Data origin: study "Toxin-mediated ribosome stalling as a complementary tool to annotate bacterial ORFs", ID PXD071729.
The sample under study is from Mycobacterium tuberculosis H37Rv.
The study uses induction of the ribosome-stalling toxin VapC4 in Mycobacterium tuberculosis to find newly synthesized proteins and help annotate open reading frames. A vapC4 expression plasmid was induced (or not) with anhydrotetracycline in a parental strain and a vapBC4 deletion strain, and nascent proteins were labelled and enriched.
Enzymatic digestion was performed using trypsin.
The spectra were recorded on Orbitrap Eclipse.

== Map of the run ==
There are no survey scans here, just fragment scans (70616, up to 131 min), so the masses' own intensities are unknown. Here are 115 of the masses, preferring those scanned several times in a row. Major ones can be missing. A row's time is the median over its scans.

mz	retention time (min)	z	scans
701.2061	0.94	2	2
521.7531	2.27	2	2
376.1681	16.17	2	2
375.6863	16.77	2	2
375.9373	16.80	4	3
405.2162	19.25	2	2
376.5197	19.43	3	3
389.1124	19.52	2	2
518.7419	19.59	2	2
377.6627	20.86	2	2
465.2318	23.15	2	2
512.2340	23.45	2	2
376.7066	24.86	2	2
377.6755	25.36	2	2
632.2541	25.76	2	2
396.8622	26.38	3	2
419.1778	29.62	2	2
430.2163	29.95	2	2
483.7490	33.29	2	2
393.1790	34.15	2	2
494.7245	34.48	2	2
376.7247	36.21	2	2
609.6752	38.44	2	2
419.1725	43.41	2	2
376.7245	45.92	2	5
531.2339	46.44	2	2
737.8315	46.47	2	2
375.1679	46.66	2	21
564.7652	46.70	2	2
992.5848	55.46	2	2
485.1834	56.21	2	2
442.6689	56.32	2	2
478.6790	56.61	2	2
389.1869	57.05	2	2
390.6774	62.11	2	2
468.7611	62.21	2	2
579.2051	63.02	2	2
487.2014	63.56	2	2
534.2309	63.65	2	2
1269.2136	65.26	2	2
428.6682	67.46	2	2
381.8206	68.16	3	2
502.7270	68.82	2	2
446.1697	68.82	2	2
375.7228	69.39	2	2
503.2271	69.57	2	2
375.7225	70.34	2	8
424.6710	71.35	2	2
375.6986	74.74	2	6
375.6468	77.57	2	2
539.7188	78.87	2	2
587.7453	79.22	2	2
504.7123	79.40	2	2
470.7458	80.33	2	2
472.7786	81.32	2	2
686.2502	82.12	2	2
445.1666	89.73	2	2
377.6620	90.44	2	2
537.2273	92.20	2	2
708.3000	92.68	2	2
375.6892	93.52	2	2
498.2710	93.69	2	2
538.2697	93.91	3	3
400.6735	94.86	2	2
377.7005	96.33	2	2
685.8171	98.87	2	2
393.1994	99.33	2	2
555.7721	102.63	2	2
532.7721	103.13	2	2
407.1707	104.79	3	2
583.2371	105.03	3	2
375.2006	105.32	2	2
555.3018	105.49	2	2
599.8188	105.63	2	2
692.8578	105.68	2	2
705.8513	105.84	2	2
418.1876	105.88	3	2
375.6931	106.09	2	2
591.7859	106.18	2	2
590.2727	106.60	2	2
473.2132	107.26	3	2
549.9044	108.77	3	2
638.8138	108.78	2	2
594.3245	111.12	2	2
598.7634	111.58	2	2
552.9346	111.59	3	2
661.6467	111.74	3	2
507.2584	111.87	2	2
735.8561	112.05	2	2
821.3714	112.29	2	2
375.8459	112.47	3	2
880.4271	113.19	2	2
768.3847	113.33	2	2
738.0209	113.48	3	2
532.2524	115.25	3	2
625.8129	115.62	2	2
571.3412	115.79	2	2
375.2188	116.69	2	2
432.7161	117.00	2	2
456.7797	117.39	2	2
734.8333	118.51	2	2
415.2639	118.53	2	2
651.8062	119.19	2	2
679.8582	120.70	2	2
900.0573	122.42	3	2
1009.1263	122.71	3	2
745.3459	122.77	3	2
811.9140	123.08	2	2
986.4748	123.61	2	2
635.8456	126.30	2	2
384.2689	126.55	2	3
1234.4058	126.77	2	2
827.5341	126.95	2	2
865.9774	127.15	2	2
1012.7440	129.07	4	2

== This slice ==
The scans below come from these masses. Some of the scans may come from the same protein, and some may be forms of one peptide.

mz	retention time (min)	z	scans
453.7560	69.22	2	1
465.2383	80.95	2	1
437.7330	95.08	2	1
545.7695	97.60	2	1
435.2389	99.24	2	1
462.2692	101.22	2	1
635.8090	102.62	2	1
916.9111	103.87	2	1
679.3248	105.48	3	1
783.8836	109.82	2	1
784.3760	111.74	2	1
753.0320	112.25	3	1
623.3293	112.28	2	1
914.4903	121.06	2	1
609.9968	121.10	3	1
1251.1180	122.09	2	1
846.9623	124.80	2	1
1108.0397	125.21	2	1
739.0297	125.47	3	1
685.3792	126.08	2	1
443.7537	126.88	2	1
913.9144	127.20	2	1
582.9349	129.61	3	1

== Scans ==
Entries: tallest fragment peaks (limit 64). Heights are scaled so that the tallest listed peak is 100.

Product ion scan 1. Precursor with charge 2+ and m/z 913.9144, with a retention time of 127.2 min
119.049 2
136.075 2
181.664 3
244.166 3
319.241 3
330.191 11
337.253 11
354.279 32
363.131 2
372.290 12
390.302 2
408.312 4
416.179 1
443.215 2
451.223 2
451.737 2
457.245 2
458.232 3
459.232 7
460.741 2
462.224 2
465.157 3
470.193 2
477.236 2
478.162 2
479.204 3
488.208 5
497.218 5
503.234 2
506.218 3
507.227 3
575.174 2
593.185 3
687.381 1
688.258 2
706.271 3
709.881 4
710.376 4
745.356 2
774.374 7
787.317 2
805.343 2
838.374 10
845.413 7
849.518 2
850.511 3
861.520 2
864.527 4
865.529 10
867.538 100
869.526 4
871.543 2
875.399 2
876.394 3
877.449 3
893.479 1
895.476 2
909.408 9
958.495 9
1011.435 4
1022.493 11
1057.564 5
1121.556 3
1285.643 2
Possible peptides:
1. SGW[+31.9898]DDLVLAGGVESM[+15.9949]SR | weak
Marked peaks: 363.131: b3, 478.162: b4, 503.234: y10-NH3^2, 575.174: b5-H2O, 593.185: b5, 688.258: b6-H2O, 706.271: b6, 774.374: y8-CH4SO, 787.317: b7-H2O, 805.343: b7, 838.374: y8, 845.413: y9-CH4SO, 909.408: y9, 958.495: y10-CH4SO, 1022.493: y10, 1057.564: y11-CH4SO, 1121.556: y11

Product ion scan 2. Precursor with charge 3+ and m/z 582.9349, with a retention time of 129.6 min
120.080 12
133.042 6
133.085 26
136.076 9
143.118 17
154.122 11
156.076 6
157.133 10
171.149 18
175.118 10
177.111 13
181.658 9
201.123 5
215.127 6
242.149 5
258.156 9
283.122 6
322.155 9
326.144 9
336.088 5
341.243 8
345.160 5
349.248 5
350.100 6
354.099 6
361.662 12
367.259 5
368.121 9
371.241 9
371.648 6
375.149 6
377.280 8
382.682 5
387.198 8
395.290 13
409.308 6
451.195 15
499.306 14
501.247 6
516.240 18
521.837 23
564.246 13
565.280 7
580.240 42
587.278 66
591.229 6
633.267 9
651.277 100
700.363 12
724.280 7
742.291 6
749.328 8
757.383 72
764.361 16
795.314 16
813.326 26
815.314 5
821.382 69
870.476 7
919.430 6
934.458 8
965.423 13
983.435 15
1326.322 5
Possible peptides:
1. YGM[+15.9949]TLC[+57.0215]ALGIAEEM[+15.9949]R | very strong
Marked peaks: 133.042: immonium C(cam), 136.076: immonium Y, 175.118: y1, 242.149: int ALG, 258.156: y2-CH4SO, 322.155: y2, 326.144: y5^2, 345.160: int LC[+57.0215]A, 382.682: y6^2, 387.198: y3-CH4SO, 451.195: y3, 516.240: y4-CH4SO, 564.246: b5-H2O, 580.240: y4, 587.278: y5-CH4SO, 633.267: y5-H2O, 651.277: y5, 700.363: y6-CH4SO, 724.280: b6-H2O, 742.291: b6, 749.328: b7-CH4SO, 757.383: y7-CH4SO, 764.361: y6, 795.314: b7-H2O, 813.326: b7, 821.382: y7, 919.430: b9-CH4SO, 934.458: y8, 965.423: b9-H2O, 983.435: b9

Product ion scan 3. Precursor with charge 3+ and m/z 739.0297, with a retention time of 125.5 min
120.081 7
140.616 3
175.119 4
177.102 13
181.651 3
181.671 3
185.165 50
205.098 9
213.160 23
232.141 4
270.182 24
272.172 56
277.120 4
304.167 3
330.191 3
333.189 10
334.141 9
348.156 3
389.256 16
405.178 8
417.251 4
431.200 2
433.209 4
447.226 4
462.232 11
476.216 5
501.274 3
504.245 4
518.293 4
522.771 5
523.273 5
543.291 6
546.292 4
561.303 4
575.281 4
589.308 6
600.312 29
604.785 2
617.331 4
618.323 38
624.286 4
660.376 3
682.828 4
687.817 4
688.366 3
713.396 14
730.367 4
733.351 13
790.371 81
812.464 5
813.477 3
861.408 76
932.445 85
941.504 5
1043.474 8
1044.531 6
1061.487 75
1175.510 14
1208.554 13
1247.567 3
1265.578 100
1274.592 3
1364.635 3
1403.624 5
Possible peptides:
1. VIGLSTGSDDDDVEVIGGVDPR | strong
Marked peaks: 175.119: y1, 185.165: a2, 213.160: b2, 270.182: b3, 272.172: y2, 543.291: y5, 600.312: y6, 713.396: y7, 733.351: precursor-NH3^3, 812.464: y8, 941.504: y9, 1175.510: b12, 1403.624: b14
Looks chimeric with: LVGFEAAGDGVETGR [z=2] - 232.141: y2, 333.189: y3, 417.251: b4, 462.232: y4, 546.292: b5, 561.303: y5, 617.331: b6, 618.323: y6, 688.366: b7, 790.371: y8, 861.408: y9, 932.445: y10, 1061.487: y11, 1208.554: y12, 1265.578: y13

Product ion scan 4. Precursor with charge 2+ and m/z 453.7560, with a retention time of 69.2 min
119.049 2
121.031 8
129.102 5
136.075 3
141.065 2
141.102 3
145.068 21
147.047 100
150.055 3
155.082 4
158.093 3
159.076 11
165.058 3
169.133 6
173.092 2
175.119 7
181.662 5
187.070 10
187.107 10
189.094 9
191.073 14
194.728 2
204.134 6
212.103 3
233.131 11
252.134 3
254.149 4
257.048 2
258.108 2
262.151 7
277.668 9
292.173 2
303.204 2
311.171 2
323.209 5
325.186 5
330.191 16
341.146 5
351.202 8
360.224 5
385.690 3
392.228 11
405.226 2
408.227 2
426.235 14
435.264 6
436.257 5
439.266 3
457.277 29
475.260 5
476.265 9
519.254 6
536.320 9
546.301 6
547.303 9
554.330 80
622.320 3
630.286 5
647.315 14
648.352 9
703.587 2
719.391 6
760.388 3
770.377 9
Possible peptides:
1. [-17.0265]-QGALPPGVGK | very strong
Marked peaks: 129.102: y1-H2O, 141.065: a2, 187.107: y2-NH3, 204.134: y2, 212.103: a3, 252.134: int PPG, 254.149: int PGV, 277.668: y6^2, 303.204: y3, 311.171: int PGVG, 351.202: int PPGV, 360.224: y4, 408.227: int PPGVG, 457.277: y5, 554.330: y6

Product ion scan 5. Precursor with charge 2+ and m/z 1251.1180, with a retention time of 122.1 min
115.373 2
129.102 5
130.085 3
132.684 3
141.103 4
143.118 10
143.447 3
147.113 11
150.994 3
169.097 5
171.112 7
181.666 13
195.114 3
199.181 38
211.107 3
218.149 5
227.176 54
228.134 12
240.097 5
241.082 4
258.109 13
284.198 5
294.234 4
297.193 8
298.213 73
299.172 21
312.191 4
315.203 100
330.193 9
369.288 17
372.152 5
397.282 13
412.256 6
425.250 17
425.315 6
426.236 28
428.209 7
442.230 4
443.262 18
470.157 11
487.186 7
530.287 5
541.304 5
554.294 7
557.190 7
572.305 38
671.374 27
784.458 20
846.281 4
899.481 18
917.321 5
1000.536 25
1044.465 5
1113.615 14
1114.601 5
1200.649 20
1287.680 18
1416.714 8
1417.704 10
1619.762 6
Possible peptides:
1. LIAVQENDSDESSLTDLVEQPAK | very strong
Marked peaks: 129.102: y1-H2O, 130.085: y1-NH3, 141.103: int PA-CO, 143.118: int AV-CO, 147.113: y1, 169.097: int PA, 171.112: int AV, 199.181: a2, 218.149: y2, 227.176: b2, 228.134: int VQ, 240.097: int QE-H2O, 258.109: int QE, 284.198: int IAV, 297.193: y3-H2O, 298.213: b3, 299.172: int AVQ, 315.203: y3, 369.288: a4, 372.152: int QEN, 397.282: b4, 412.256: int IAVQ, 425.250: y4-H2O, 426.236: y4-NH3, 443.262: y4, 554.294: y5-H2O, 572.305: y5, 671.374: y6, 784.458: y7, 899.481: y8, 1000.536: y9, 1044.465: y19-NH3^2, 1113.615: y10, 1200.649: y11, 1287.680: y12, 1416.714: y13

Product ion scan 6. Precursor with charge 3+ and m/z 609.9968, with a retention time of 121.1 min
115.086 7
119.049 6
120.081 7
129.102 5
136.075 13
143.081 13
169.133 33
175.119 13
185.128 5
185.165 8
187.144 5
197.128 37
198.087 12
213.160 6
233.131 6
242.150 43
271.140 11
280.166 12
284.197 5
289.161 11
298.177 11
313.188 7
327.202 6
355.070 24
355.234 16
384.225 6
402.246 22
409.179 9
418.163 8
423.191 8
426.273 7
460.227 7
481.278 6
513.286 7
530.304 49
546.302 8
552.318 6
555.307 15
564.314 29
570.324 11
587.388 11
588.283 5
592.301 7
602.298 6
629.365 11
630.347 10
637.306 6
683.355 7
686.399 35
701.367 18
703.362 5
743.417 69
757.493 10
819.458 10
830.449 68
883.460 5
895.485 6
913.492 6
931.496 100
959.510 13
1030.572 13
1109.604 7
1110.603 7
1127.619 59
Possible peptides:
1. AAVLASGMPVTSGGVQLNR | very strong
Marked peaks: 115.086: a2, 143.081: b2, 169.133: int PV-CO, 175.119: y1, 185.128: int LA, 185.165: int VL-CO, 197.128: int PV, 213.160: int VL, 242.150: b3, 280.166: int PVT-H2O, 284.197: int AVL, 289.161: y2, 298.177: int PVT, 355.234: b4, 402.246: y3, 426.273: b5, 530.304: y4, 552.318: b7-H2O, 555.307: y11-H2O^2, 564.314: y11^2, 570.324: b7, 683.355: b8-H2O, 686.399: y6, 701.367: b8, 743.417: y7, 830.449: y8, 913.492: y9-H2O, 931.496: y9, 1030.572: y10, 1109.604: y11-H2O, 1110.603: y11-NH3, 1127.619: y11

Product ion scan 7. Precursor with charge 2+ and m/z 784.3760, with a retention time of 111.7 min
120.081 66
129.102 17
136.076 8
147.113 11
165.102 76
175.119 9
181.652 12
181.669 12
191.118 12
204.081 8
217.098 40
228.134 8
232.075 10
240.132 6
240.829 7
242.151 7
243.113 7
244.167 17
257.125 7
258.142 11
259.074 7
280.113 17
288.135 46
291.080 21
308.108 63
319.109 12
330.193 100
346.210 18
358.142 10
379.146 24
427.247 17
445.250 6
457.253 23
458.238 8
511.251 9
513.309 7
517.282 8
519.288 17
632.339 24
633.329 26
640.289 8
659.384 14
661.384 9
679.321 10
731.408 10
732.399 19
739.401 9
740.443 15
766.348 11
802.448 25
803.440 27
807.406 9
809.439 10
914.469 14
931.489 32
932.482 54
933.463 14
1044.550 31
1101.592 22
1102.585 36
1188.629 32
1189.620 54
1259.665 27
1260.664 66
Possible peptides:
1. FC[+57.0215]ASGLEAVN[+0.9840]TAAQK | weak
2. FC[+57.0215]ASGLEAVNTAAQ[+0.9840]K | very weak
Same sequence; the site is what is uncertain.
Marked peaks for the leading candidate: 120.081: immonium F, 147.113: y1, 258.142: y2-NH3, 280.113: a2, 308.108: b2, 319.109: int C[+57.0215]AS, 346.210: y3, 379.146: b3, 458.238: y9-NH3^2, 633.329: y6, 732.399: y7, 803.440: y8, 914.469: y9-H2O, 932.482: y9, 1102.585: y11, 1189.620: y12, 1260.664: y13

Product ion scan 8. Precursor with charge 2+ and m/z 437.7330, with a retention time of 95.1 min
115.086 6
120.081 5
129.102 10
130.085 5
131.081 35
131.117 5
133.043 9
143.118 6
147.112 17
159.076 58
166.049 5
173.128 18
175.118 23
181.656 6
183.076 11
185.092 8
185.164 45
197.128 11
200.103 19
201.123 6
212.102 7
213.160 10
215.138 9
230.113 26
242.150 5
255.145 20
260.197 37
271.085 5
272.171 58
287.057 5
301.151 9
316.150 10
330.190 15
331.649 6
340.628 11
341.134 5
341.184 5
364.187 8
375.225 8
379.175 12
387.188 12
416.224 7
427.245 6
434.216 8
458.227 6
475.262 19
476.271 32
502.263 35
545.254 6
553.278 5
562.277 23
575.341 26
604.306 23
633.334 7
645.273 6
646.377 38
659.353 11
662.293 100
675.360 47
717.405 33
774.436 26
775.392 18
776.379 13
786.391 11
Possible peptides:
1. AQLQQMR | strong
Marked peaks: 175.118: y1, 183.076: b2-NH3, 200.103: b2, 434.216: y3, 545.254: y4-NH3, 562.277: y4, 675.360: y5, 786.391: y6-NH3
Looks chimeric with: TGAAVTDIK [z=2] - 147.112: y1, 159.076: b2, 230.113: b3, 260.197: y2, 301.151: b4, 375.225: y3, 476.271: y4, 575.341: y5, 646.377: y6, 774.436: y8

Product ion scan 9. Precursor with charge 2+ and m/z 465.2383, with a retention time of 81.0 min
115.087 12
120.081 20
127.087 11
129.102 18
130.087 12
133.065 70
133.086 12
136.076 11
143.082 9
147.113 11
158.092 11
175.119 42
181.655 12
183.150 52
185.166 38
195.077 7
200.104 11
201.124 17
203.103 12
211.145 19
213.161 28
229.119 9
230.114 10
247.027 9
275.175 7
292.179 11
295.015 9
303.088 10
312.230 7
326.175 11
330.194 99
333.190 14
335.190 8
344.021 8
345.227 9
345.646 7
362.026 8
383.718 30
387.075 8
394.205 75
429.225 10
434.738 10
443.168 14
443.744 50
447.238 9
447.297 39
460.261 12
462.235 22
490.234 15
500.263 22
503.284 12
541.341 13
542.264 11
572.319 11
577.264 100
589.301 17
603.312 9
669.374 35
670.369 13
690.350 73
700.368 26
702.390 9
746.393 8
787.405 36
Possible peptides:
1. AAPLDEASR | very strong
Marked peaks: 115.087: a2, 143.082: b2, 158.092: y1-NH3, 175.119: y1, 326.175: int PLD, 333.190: y3, 394.205: y7^2, 462.235: y4, 577.264: y5, 690.350: y6, 787.405: y7

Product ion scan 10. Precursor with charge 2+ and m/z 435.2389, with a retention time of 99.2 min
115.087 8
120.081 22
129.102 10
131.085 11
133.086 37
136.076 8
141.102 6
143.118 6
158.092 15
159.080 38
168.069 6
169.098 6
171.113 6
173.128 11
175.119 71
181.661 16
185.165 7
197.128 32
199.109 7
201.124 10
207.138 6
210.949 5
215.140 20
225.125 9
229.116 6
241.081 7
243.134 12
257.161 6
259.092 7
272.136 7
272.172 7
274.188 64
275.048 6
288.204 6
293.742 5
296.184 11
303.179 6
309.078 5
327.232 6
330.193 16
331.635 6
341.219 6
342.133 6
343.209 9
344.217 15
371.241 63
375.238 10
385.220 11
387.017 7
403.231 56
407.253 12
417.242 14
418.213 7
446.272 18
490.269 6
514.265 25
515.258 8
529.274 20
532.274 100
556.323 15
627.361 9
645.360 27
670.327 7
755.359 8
Possible peptides:
1. [-17.0265]-QLLEEVR | very strong
Marked peaks: 158.092: y1-NH3, 175.119: y1, 197.128: a2, 215.140: int LE-CO, 225.125: b2, 241.081: int EE-H2O, 243.134: int LE, 257.161: y2-NH3, 259.092: int EE, 274.188: y2, 385.220: y3-H2O, 403.231: y3, 514.265: y4-H2O, 532.274: y4, 645.360: y5

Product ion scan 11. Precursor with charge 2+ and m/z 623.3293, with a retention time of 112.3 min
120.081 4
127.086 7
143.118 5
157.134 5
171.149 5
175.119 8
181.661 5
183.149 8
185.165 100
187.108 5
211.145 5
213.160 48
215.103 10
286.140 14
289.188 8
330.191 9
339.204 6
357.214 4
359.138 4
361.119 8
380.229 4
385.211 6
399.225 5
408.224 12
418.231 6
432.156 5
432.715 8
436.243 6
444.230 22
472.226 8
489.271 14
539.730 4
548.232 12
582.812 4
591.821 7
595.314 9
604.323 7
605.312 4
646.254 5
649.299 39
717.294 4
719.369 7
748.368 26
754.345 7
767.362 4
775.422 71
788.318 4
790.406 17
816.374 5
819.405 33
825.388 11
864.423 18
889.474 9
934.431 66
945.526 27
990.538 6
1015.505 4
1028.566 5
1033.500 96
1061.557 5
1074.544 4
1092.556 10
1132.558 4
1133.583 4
Possible peptides:
1. LVVDAVC[+57.0215]AEAAK | very strong
Marked peaks: 185.165: a2, 187.108: int VD-CO, 213.160: b2, 215.103: int VD, 286.140: int VDA, 289.188: y3, 361.119: int C[+57.0215]AE, 385.211: int VVDA, 418.231: y4, 432.156: int C[+57.0215]AEA, 489.271: y5, 649.299: y6, 748.368: y7, 819.405: y8, 934.431: y9, 1033.500: y10
Looks chimeric with: GPM[+15.9949]GLPELTSTK [z=2] - 359.138: b4, 436.243: y4, 472.226: b5, 775.422: y7, 945.526: y9, 1092.556: y10

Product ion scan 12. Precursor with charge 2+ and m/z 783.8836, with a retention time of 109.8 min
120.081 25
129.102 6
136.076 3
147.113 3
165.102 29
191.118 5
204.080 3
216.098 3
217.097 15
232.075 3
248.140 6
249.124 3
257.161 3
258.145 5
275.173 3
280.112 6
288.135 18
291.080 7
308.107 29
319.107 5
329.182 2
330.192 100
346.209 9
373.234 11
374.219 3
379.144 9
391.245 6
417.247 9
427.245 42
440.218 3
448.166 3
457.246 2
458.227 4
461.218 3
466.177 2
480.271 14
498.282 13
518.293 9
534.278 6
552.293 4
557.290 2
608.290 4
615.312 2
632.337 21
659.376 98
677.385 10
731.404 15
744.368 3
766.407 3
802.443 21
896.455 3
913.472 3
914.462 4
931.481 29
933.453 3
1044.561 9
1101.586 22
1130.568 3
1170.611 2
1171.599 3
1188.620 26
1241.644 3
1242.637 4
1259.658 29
Possible peptides:
1. FC[+57.0215]ASGLEAVNTAAQK | very strong
Marked peaks: 120.081: immonium F, 129.102: y1-H2O, 147.113: y1, 204.080: int C[+57.0215]A-CO, 216.098: int NT, 232.075: int C[+57.0215]A, 257.161: y2-H2O, 258.145: y2-NH3, 275.173: y2, 280.112: a2, 308.107: b2, 319.107: int C[+57.0215]AS, 329.182: y3-NH3, 346.209: y3, 379.144: b3, 417.247: y4, 448.166: b4-H2O, 457.246: y9-H2O^2, 466.177: b4, 518.293: y5, 615.312: y6-NH3, 632.337: y6, 731.404: y7, 802.443: y8, 913.472: y9-H2O, 914.462: y9-NH3, 931.481: y9, 1044.561: y10, 1101.586: y11, 1170.611: y12-H2O, 1171.599: y12-NH3, 1188.620: y12, 1241.644: y13-H2O, 1242.637: y13-NH3, 1259.658: y13

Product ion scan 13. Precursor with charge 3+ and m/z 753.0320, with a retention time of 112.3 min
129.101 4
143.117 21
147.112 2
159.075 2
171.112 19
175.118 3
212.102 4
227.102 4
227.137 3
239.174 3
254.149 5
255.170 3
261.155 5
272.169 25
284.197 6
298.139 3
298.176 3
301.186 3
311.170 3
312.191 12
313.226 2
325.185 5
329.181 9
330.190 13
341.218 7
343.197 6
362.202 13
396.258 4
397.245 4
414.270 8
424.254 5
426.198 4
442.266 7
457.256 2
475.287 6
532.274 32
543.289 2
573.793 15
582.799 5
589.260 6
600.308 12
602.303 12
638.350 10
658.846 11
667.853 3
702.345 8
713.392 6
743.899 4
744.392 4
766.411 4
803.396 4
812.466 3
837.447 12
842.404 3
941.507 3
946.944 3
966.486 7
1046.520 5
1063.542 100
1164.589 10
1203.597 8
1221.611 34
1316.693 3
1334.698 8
Against scan 3, this peptide measures about 42.01 Da heavier. Recurring here: that scan's y1, y2, y5, y6, y7, y8 and y9. Shifted by that mass: that scan's b2 to 255.170, b3 to 312.191.
Possible peptides:
1. [+42.0106]-VIGLSTGSDDDDVEVIGGVDPR | strong
Marked peaks: 175.118: y1, 255.170: b2, 272.169: y2, 284.197: a3, 312.191: b3, 543.289: y5, 600.308: y6, 713.392: y7, 812.466: y8, 941.507: y9
Looks chimeric with: AVIGTPEAQYITNK [z=2] - 147.112: y1, 171.112: b2, 261.155: y2, 341.218: b4, 362.202: y3, 442.266: b5, 475.287: y4, 638.350: y5, 766.411: y6, 837.447: y7, 966.486: y8, 1063.542: y9, 1164.589: y10, 1221.611: y11, 1334.698: y12

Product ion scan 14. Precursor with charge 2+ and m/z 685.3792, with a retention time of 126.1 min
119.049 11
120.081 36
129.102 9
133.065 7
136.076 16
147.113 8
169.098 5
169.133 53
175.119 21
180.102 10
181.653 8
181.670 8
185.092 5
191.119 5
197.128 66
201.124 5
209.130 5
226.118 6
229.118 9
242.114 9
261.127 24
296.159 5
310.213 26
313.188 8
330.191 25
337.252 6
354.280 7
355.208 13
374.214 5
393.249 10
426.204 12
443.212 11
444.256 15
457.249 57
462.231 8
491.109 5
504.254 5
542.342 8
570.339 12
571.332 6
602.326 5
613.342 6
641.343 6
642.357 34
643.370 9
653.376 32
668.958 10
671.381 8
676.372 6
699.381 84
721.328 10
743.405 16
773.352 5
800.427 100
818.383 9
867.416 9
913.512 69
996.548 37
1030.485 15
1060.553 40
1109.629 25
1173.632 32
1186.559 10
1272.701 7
Possible peptides:
1. PVIM[+15.9949]LTGPTPATR | very strong
Marked peaks: 169.098: int PA, 169.133: a2, 175.119: y1, 197.128: b2, 261.127: int IM[+15.9949], 296.159: int PTP, 310.213: b3, 374.214: int IM[+15.9949]L, 393.249: b4-CH4SO, 444.256: y4, 457.249: b4, 570.339: b5, 642.357: y6, 653.376: b6-H2O, 671.381: b6, 676.372: precursor-H2O^2, 699.381: y7, 800.427: y8, 913.512: y9, 996.548: y10-CH4SO, 1060.553: y10, 1109.629: y11-CH4SO, 1173.632: y11, 1272.701: y12

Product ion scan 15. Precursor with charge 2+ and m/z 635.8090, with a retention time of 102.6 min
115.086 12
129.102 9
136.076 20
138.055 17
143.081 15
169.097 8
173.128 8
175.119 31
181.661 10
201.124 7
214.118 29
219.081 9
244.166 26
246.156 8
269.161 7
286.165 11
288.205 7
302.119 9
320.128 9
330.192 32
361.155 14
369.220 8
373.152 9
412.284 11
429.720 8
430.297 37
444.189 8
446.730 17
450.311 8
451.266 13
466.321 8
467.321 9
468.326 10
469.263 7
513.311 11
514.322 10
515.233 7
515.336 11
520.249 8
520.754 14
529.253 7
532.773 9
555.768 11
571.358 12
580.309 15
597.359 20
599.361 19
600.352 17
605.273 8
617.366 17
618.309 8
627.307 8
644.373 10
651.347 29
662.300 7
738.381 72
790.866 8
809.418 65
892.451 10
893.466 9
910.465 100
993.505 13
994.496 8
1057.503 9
Possible peptides:
1. AAAM[+15.9949]TASAEYLR | very strong
Marked peaks: 115.086: a2, 136.076: immonium Y, 143.081: b2, 175.119: y1, 214.118: b3, 219.081: int AM[+15.9949], 288.205: y2, 302.119: int AM[+15.9949]T-H2O, 320.128: int AM[+15.9949]T, 361.155: b4, 444.189: b5-H2O, 446.730: y8-H2O^2, 451.266: y3, 515.233: b6-H2O, 520.249: y9-H2O^2, 529.253: y9^2, 555.768: y10-H2O^2, 580.309: y4, 627.307: b8-CH4SO, 651.347: y5, 738.381: y6, 809.418: y7, 892.451: y8-H2O, 910.465: y8, 993.505: y9-CH4SO, 1057.503: y9

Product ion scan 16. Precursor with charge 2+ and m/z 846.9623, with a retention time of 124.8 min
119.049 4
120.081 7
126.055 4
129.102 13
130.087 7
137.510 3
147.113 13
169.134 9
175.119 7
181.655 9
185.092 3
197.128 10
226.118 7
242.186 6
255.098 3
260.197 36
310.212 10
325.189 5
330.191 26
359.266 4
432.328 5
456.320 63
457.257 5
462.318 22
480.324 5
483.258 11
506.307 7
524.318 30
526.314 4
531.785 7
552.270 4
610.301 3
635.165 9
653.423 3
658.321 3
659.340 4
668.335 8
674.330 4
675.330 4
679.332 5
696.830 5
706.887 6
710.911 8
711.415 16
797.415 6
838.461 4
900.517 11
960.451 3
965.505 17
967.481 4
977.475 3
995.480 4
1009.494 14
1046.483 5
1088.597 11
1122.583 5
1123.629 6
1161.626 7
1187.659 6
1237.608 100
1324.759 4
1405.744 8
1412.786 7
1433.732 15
Possible peptides:
1. [+42.0106]-TEPTVARPDIDPVLK | very strong
Marked peaks: 129.102: y1-H2O, 130.087: y1-NH3, 147.113: y1, 169.134: int PV-CO, 197.128: int PV, 242.186: y2-H2O, 255.098: b2-H2O, 260.197: y2, 310.212: int PVL, 359.266: y3, 456.320: y4, 552.270: b5-H2O, 610.301: b11-H2O^2, 710.911: y13^2, 797.415: b7, 838.461: precursor-NH3^2, 1009.494: b9, 1122.583: b10, 1237.608: b11, 1433.732: b13

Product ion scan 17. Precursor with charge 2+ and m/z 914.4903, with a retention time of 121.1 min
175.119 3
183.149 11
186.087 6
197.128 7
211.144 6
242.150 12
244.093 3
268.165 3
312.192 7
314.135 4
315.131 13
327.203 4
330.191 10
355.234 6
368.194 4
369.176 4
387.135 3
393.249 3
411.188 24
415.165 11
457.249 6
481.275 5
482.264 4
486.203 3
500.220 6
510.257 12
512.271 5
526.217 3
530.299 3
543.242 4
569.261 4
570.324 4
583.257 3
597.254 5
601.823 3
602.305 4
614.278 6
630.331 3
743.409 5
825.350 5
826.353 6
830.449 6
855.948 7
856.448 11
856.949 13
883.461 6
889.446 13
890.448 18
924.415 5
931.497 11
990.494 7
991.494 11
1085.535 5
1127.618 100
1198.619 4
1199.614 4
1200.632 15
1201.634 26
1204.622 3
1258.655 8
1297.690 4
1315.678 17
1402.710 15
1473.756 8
Same neutral mass as scan 6, in a different charge state and at about the same time. The peaks in common include scan 6's b4, b7, y1, y4, y7, y8, y9 and y11.
Possible peptides:
1. AAVLASGMPVTSGGVQLNR | very strong
Marked peaks: 175.119: y1, 242.150: b3, 355.234: b4, 457.249: y9-H2O^2, 530.299: y4, 570.324: b7, 743.409: y7, 830.449: y8, 931.497: y9, 1127.618: y11, 1199.614: b14, 1258.655: y12, 1315.678: y13, 1402.710: y14, 1473.756: y15
Looks chimeric with: ANEVEAPMADPPTDVPITPC[+57.0215]ELTAAK [z=3] - 186.087: b2, 315.131: b3, 543.242: b5, 614.278: b6, 889.446: y8, 990.494: y9, 1200.632: y11

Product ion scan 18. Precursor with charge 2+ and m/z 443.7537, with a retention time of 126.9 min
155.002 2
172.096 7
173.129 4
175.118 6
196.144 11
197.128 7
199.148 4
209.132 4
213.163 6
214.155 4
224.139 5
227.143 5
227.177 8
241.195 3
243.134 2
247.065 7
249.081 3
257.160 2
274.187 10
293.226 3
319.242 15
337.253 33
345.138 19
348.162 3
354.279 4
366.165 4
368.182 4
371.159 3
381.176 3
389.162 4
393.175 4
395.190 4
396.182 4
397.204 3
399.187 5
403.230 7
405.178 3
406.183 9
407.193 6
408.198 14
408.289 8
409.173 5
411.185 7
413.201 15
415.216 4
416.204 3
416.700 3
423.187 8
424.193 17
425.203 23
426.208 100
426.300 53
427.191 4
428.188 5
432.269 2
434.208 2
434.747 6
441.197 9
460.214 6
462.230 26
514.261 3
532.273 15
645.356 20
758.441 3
Relative to scan 10, this peptide measures about 17.03 Da heavier. Shared peaks include that scan's y1, y2, y3, y4 and y5.
Possible peptides:
1. QLLEEVR | strong
Marked peaks: 175.118: y1, 214.155: a2, 224.139: b2-H2O, 257.160: y2-NH3, 274.187: y2, 403.230: y3, 434.747: precursor-H2O^2, 514.261: y4-H2O, 532.273: y4, 645.356: y5, 758.441: y6

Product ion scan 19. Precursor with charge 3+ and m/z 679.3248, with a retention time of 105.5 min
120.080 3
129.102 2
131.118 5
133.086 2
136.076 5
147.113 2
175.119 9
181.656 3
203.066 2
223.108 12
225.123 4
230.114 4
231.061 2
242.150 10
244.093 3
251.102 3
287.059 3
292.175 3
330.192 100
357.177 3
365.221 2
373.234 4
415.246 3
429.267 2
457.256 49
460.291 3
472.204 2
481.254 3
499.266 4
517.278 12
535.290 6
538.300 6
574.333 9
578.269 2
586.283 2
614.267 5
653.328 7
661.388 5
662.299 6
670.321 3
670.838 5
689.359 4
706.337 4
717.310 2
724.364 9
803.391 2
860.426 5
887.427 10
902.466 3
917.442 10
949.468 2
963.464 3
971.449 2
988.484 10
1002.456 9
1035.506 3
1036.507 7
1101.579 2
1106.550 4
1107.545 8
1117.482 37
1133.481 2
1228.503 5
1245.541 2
Possible peptides:
1. DDLSASNMTIAGGNDGGATLR | strong
Marked peaks: 175.119: y1, 203.066: a2, 231.061: b2, 460.291: y4, 574.333: y6, 689.359: y7, 724.364: y15^2, 803.391: y8, 860.426: y9, 917.442: y10, 971.449: y11-NH3, 988.484: y11, 1101.579: y12

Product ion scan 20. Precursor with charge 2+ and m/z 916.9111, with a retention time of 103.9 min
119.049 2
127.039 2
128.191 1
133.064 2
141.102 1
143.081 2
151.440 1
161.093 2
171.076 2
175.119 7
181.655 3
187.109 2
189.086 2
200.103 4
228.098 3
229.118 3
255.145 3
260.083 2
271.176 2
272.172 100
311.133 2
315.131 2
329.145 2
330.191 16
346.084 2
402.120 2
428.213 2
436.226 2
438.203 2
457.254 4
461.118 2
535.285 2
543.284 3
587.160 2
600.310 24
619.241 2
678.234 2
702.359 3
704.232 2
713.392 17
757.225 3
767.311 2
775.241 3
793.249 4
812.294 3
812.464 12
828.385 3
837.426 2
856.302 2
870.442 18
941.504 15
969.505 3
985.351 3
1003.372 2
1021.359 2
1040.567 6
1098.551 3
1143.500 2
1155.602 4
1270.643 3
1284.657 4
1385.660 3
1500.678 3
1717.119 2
Relative to scan 3, the neutral mass is about 382.26 Da lighter. Shared peaks include that scan's y1, y2, y5, y6, y7, y8 and y9. Shifted by that mass: scan 3's b12 to 793.249 (b8 here), b14 to 1021.359 (b10 here).
Possible peptides:
1. STGSDDDDVEVIGGVDPR | very strong
Marked peaks: 161.093: a2, 171.076: b2-H2O, 175.119: y1, 189.086: b2, 228.098: b3-H2O, 229.118: int VE, 255.145: y2-NH3, 272.172: y2, 315.131: b4-H2O, 329.145: int GGVD, 461.118: int DDDD, 543.284: y5, 600.310: y6, 713.392: y7, 775.241: b8-H2O, 793.249: b8, 812.464: y8, 941.504: y9, 1021.359: b10, 1040.567: y10, 1155.602: y11, 1270.643: y12, 1385.660: y13, 1500.678: y14

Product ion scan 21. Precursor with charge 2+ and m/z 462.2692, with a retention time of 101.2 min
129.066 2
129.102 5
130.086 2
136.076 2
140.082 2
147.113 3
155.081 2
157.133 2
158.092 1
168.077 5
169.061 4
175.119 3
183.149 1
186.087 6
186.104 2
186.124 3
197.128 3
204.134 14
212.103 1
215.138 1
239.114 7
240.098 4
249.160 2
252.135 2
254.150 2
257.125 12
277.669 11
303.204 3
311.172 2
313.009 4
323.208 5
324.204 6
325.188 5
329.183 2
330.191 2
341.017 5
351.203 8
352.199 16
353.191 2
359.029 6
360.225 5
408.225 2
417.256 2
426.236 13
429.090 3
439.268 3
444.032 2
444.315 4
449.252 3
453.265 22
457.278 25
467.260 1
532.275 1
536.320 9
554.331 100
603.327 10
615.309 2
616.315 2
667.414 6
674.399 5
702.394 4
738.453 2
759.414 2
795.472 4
Relative to scan 4, the neutral mass is about 17.03 Da heavier. Shared peaks include scan 4's y2, y3, y4, y5, y6 and y6^2.
Possible peptides:
1. QGALPPGVGK | very strong
Marked peaks: 129.066: int GA, 129.102: y1-H2O, 130.086: y1-NH3, 147.113: y1, 155.081: int PG, 158.092: a2, 168.077: b2-H2O, 169.061: b2-NH3, 186.087: b2, 186.124: y2-H2O, 204.134: y2, 239.114: b3-H2O, 240.098: b3-NH3, 252.135: int PPG, 254.150: int PGV, 257.125: b3, 277.669: y6^2, 303.204: y3, 311.172: int PGVG, 351.203: int PPGV, 352.199: b4-H2O, 360.225: y4, 408.225: int PPGVG, 439.268: a5, 449.252: b5-H2O, 453.265: precursor-H2O^2, 457.278: y5, 467.260: b5, 554.331: y6, 603.327: b7-H2O, 667.414: y7, 702.394: b8-H2O, 738.453: y8, 759.414: b9-H2O, 795.472: y9

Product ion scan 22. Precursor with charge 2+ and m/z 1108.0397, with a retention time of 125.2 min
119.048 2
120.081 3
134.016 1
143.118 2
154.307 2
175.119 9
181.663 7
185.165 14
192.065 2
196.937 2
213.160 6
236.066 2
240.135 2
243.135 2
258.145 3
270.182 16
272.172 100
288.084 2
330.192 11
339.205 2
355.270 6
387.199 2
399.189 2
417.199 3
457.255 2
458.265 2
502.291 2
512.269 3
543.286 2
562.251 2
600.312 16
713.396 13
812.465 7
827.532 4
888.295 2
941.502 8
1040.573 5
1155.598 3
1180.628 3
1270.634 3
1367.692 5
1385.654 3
The same neutral mass as scan 3, in a different charge state and at about the same time. Shared peaks include scan 3's b3, y1, y2, y5, y6, y7, y8 and y9.
Possible peptides:
1. VIGLSTGSDDDDVEVIGGVDPR | very strong
Marked peaks: 175.119: y1, 185.165: a2, 213.160: b2, 240.135: int GLS-H2O, 258.145: int GLS, 270.182: b3, 272.172: y2, 387.199: y3, 543.286: y5, 600.312: y6, 713.396: y7, 812.465: y8, 941.502: y9, 1040.573: y10, 1155.598: y11, 1270.634: y12, 1385.654: y13

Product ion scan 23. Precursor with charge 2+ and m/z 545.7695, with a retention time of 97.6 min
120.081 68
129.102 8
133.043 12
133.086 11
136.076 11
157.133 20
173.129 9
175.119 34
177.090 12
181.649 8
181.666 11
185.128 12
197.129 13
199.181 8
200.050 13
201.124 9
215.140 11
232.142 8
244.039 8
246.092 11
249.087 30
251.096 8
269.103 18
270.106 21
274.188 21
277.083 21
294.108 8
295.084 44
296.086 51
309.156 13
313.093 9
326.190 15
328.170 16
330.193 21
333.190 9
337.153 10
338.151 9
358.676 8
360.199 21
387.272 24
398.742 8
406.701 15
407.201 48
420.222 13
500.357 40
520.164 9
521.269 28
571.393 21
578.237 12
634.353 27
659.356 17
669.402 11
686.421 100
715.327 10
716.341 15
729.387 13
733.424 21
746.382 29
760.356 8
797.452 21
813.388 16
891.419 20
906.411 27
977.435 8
Possible peptides:
1. LAC[+57.0215]SLADQGR | strong
Marked peaks: 133.043: immonium C(cam), 157.133: a2, 175.119: y1, 185.128: b2, 232.142: y2, 360.199: y3, 659.356: y6, 746.382: y7, 906.411: y8, 977.435: y9

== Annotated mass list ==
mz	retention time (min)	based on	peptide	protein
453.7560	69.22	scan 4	[-17.0265]-QGALPPGVGK	bpa
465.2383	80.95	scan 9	AAPLDEASR	bpa
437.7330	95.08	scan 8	AQLQQMR	bpa
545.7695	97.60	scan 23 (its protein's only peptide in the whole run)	LAC[+57.0215]SLADQGR	cobIJ (rests on one peptide)
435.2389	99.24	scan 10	[-17.0265]-QLLEEVR	bpa
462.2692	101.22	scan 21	QGALPPGVGK	bpa
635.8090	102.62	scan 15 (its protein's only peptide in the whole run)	AAAM[+15.9949]TASAEYLR	thrB (rests on one peptide)
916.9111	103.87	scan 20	STGSDDDDVEVIGGVDPR	bpa
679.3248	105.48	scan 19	DDLSASNMTIAGGNDGGATLR	fadD22
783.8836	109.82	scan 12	FC[+57.0215]ASGLEAVNTAAQK	fadA
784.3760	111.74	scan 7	FC[+57.0215]ASGLEAVN[+0.9840]TAAQK (only a guess)	fadA, if the peptide is right
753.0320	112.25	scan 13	[+42.0106]-VIGLSTGSDDDDVEVIGGVDPR	bpa
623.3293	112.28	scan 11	LVVDAVC[+57.0215]AEAAK	fadD22
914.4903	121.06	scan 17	AAVLASGMPVTSGGVQLNR	fadA
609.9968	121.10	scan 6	AAVLASGMPVTSGGVQLNR	fadA
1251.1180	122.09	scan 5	LIAVQENDSDESSLTDLVEQPAK	bpa
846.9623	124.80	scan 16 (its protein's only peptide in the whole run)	[+42.0106]-TEPTVARPDIDPVLK	nlhH (rests on one peptide)
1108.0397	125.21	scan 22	VIGLSTGSDDDDVEVIGGVDPR	bpa
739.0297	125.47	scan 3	VIGLSTGSDDDDVEVIGGVDPR	bpa
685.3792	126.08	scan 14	PVIM[+15.9949]LTGPTPATR	fadA
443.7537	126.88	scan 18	QLLEEVR	bpa
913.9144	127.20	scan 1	SGW[+31.9898]DDLVLAGGVESM[+15.9949]SR (only a guess)	fadA, if the peptide is right
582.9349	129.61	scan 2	YGM[+15.9949]TLC[+57.0215]ALGIAEEM[+15.9949]R	Possible iron-regulated short-chain dehydrogenase/reductase (O05842)

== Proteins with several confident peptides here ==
- Scans 3, 4, 5, 8, 9, 10, 13, 18, 20, 21 and 22: 7 peptides of Bacterial proteasome activator (bpa, P9WKX3). These scans cover residues 2-46, 56-71 and 146-162 of its 174 residues.
- Scans 6, 12, 14 and 17: 3 peptides of Putative acyltransferase Rv0859 (fadA, O53871). These scans cover residues 72-105 and 296-308 of its 403 residues. Scans 1 and 7 may belong here too.
- Scans 11 and 19: 2 peptides of p-hydroxybenzoic acid--AMP ligase FadD22 (fadD22, P9WQ61). These scans cover residues 512-532 and 545-556 of its 705 residues.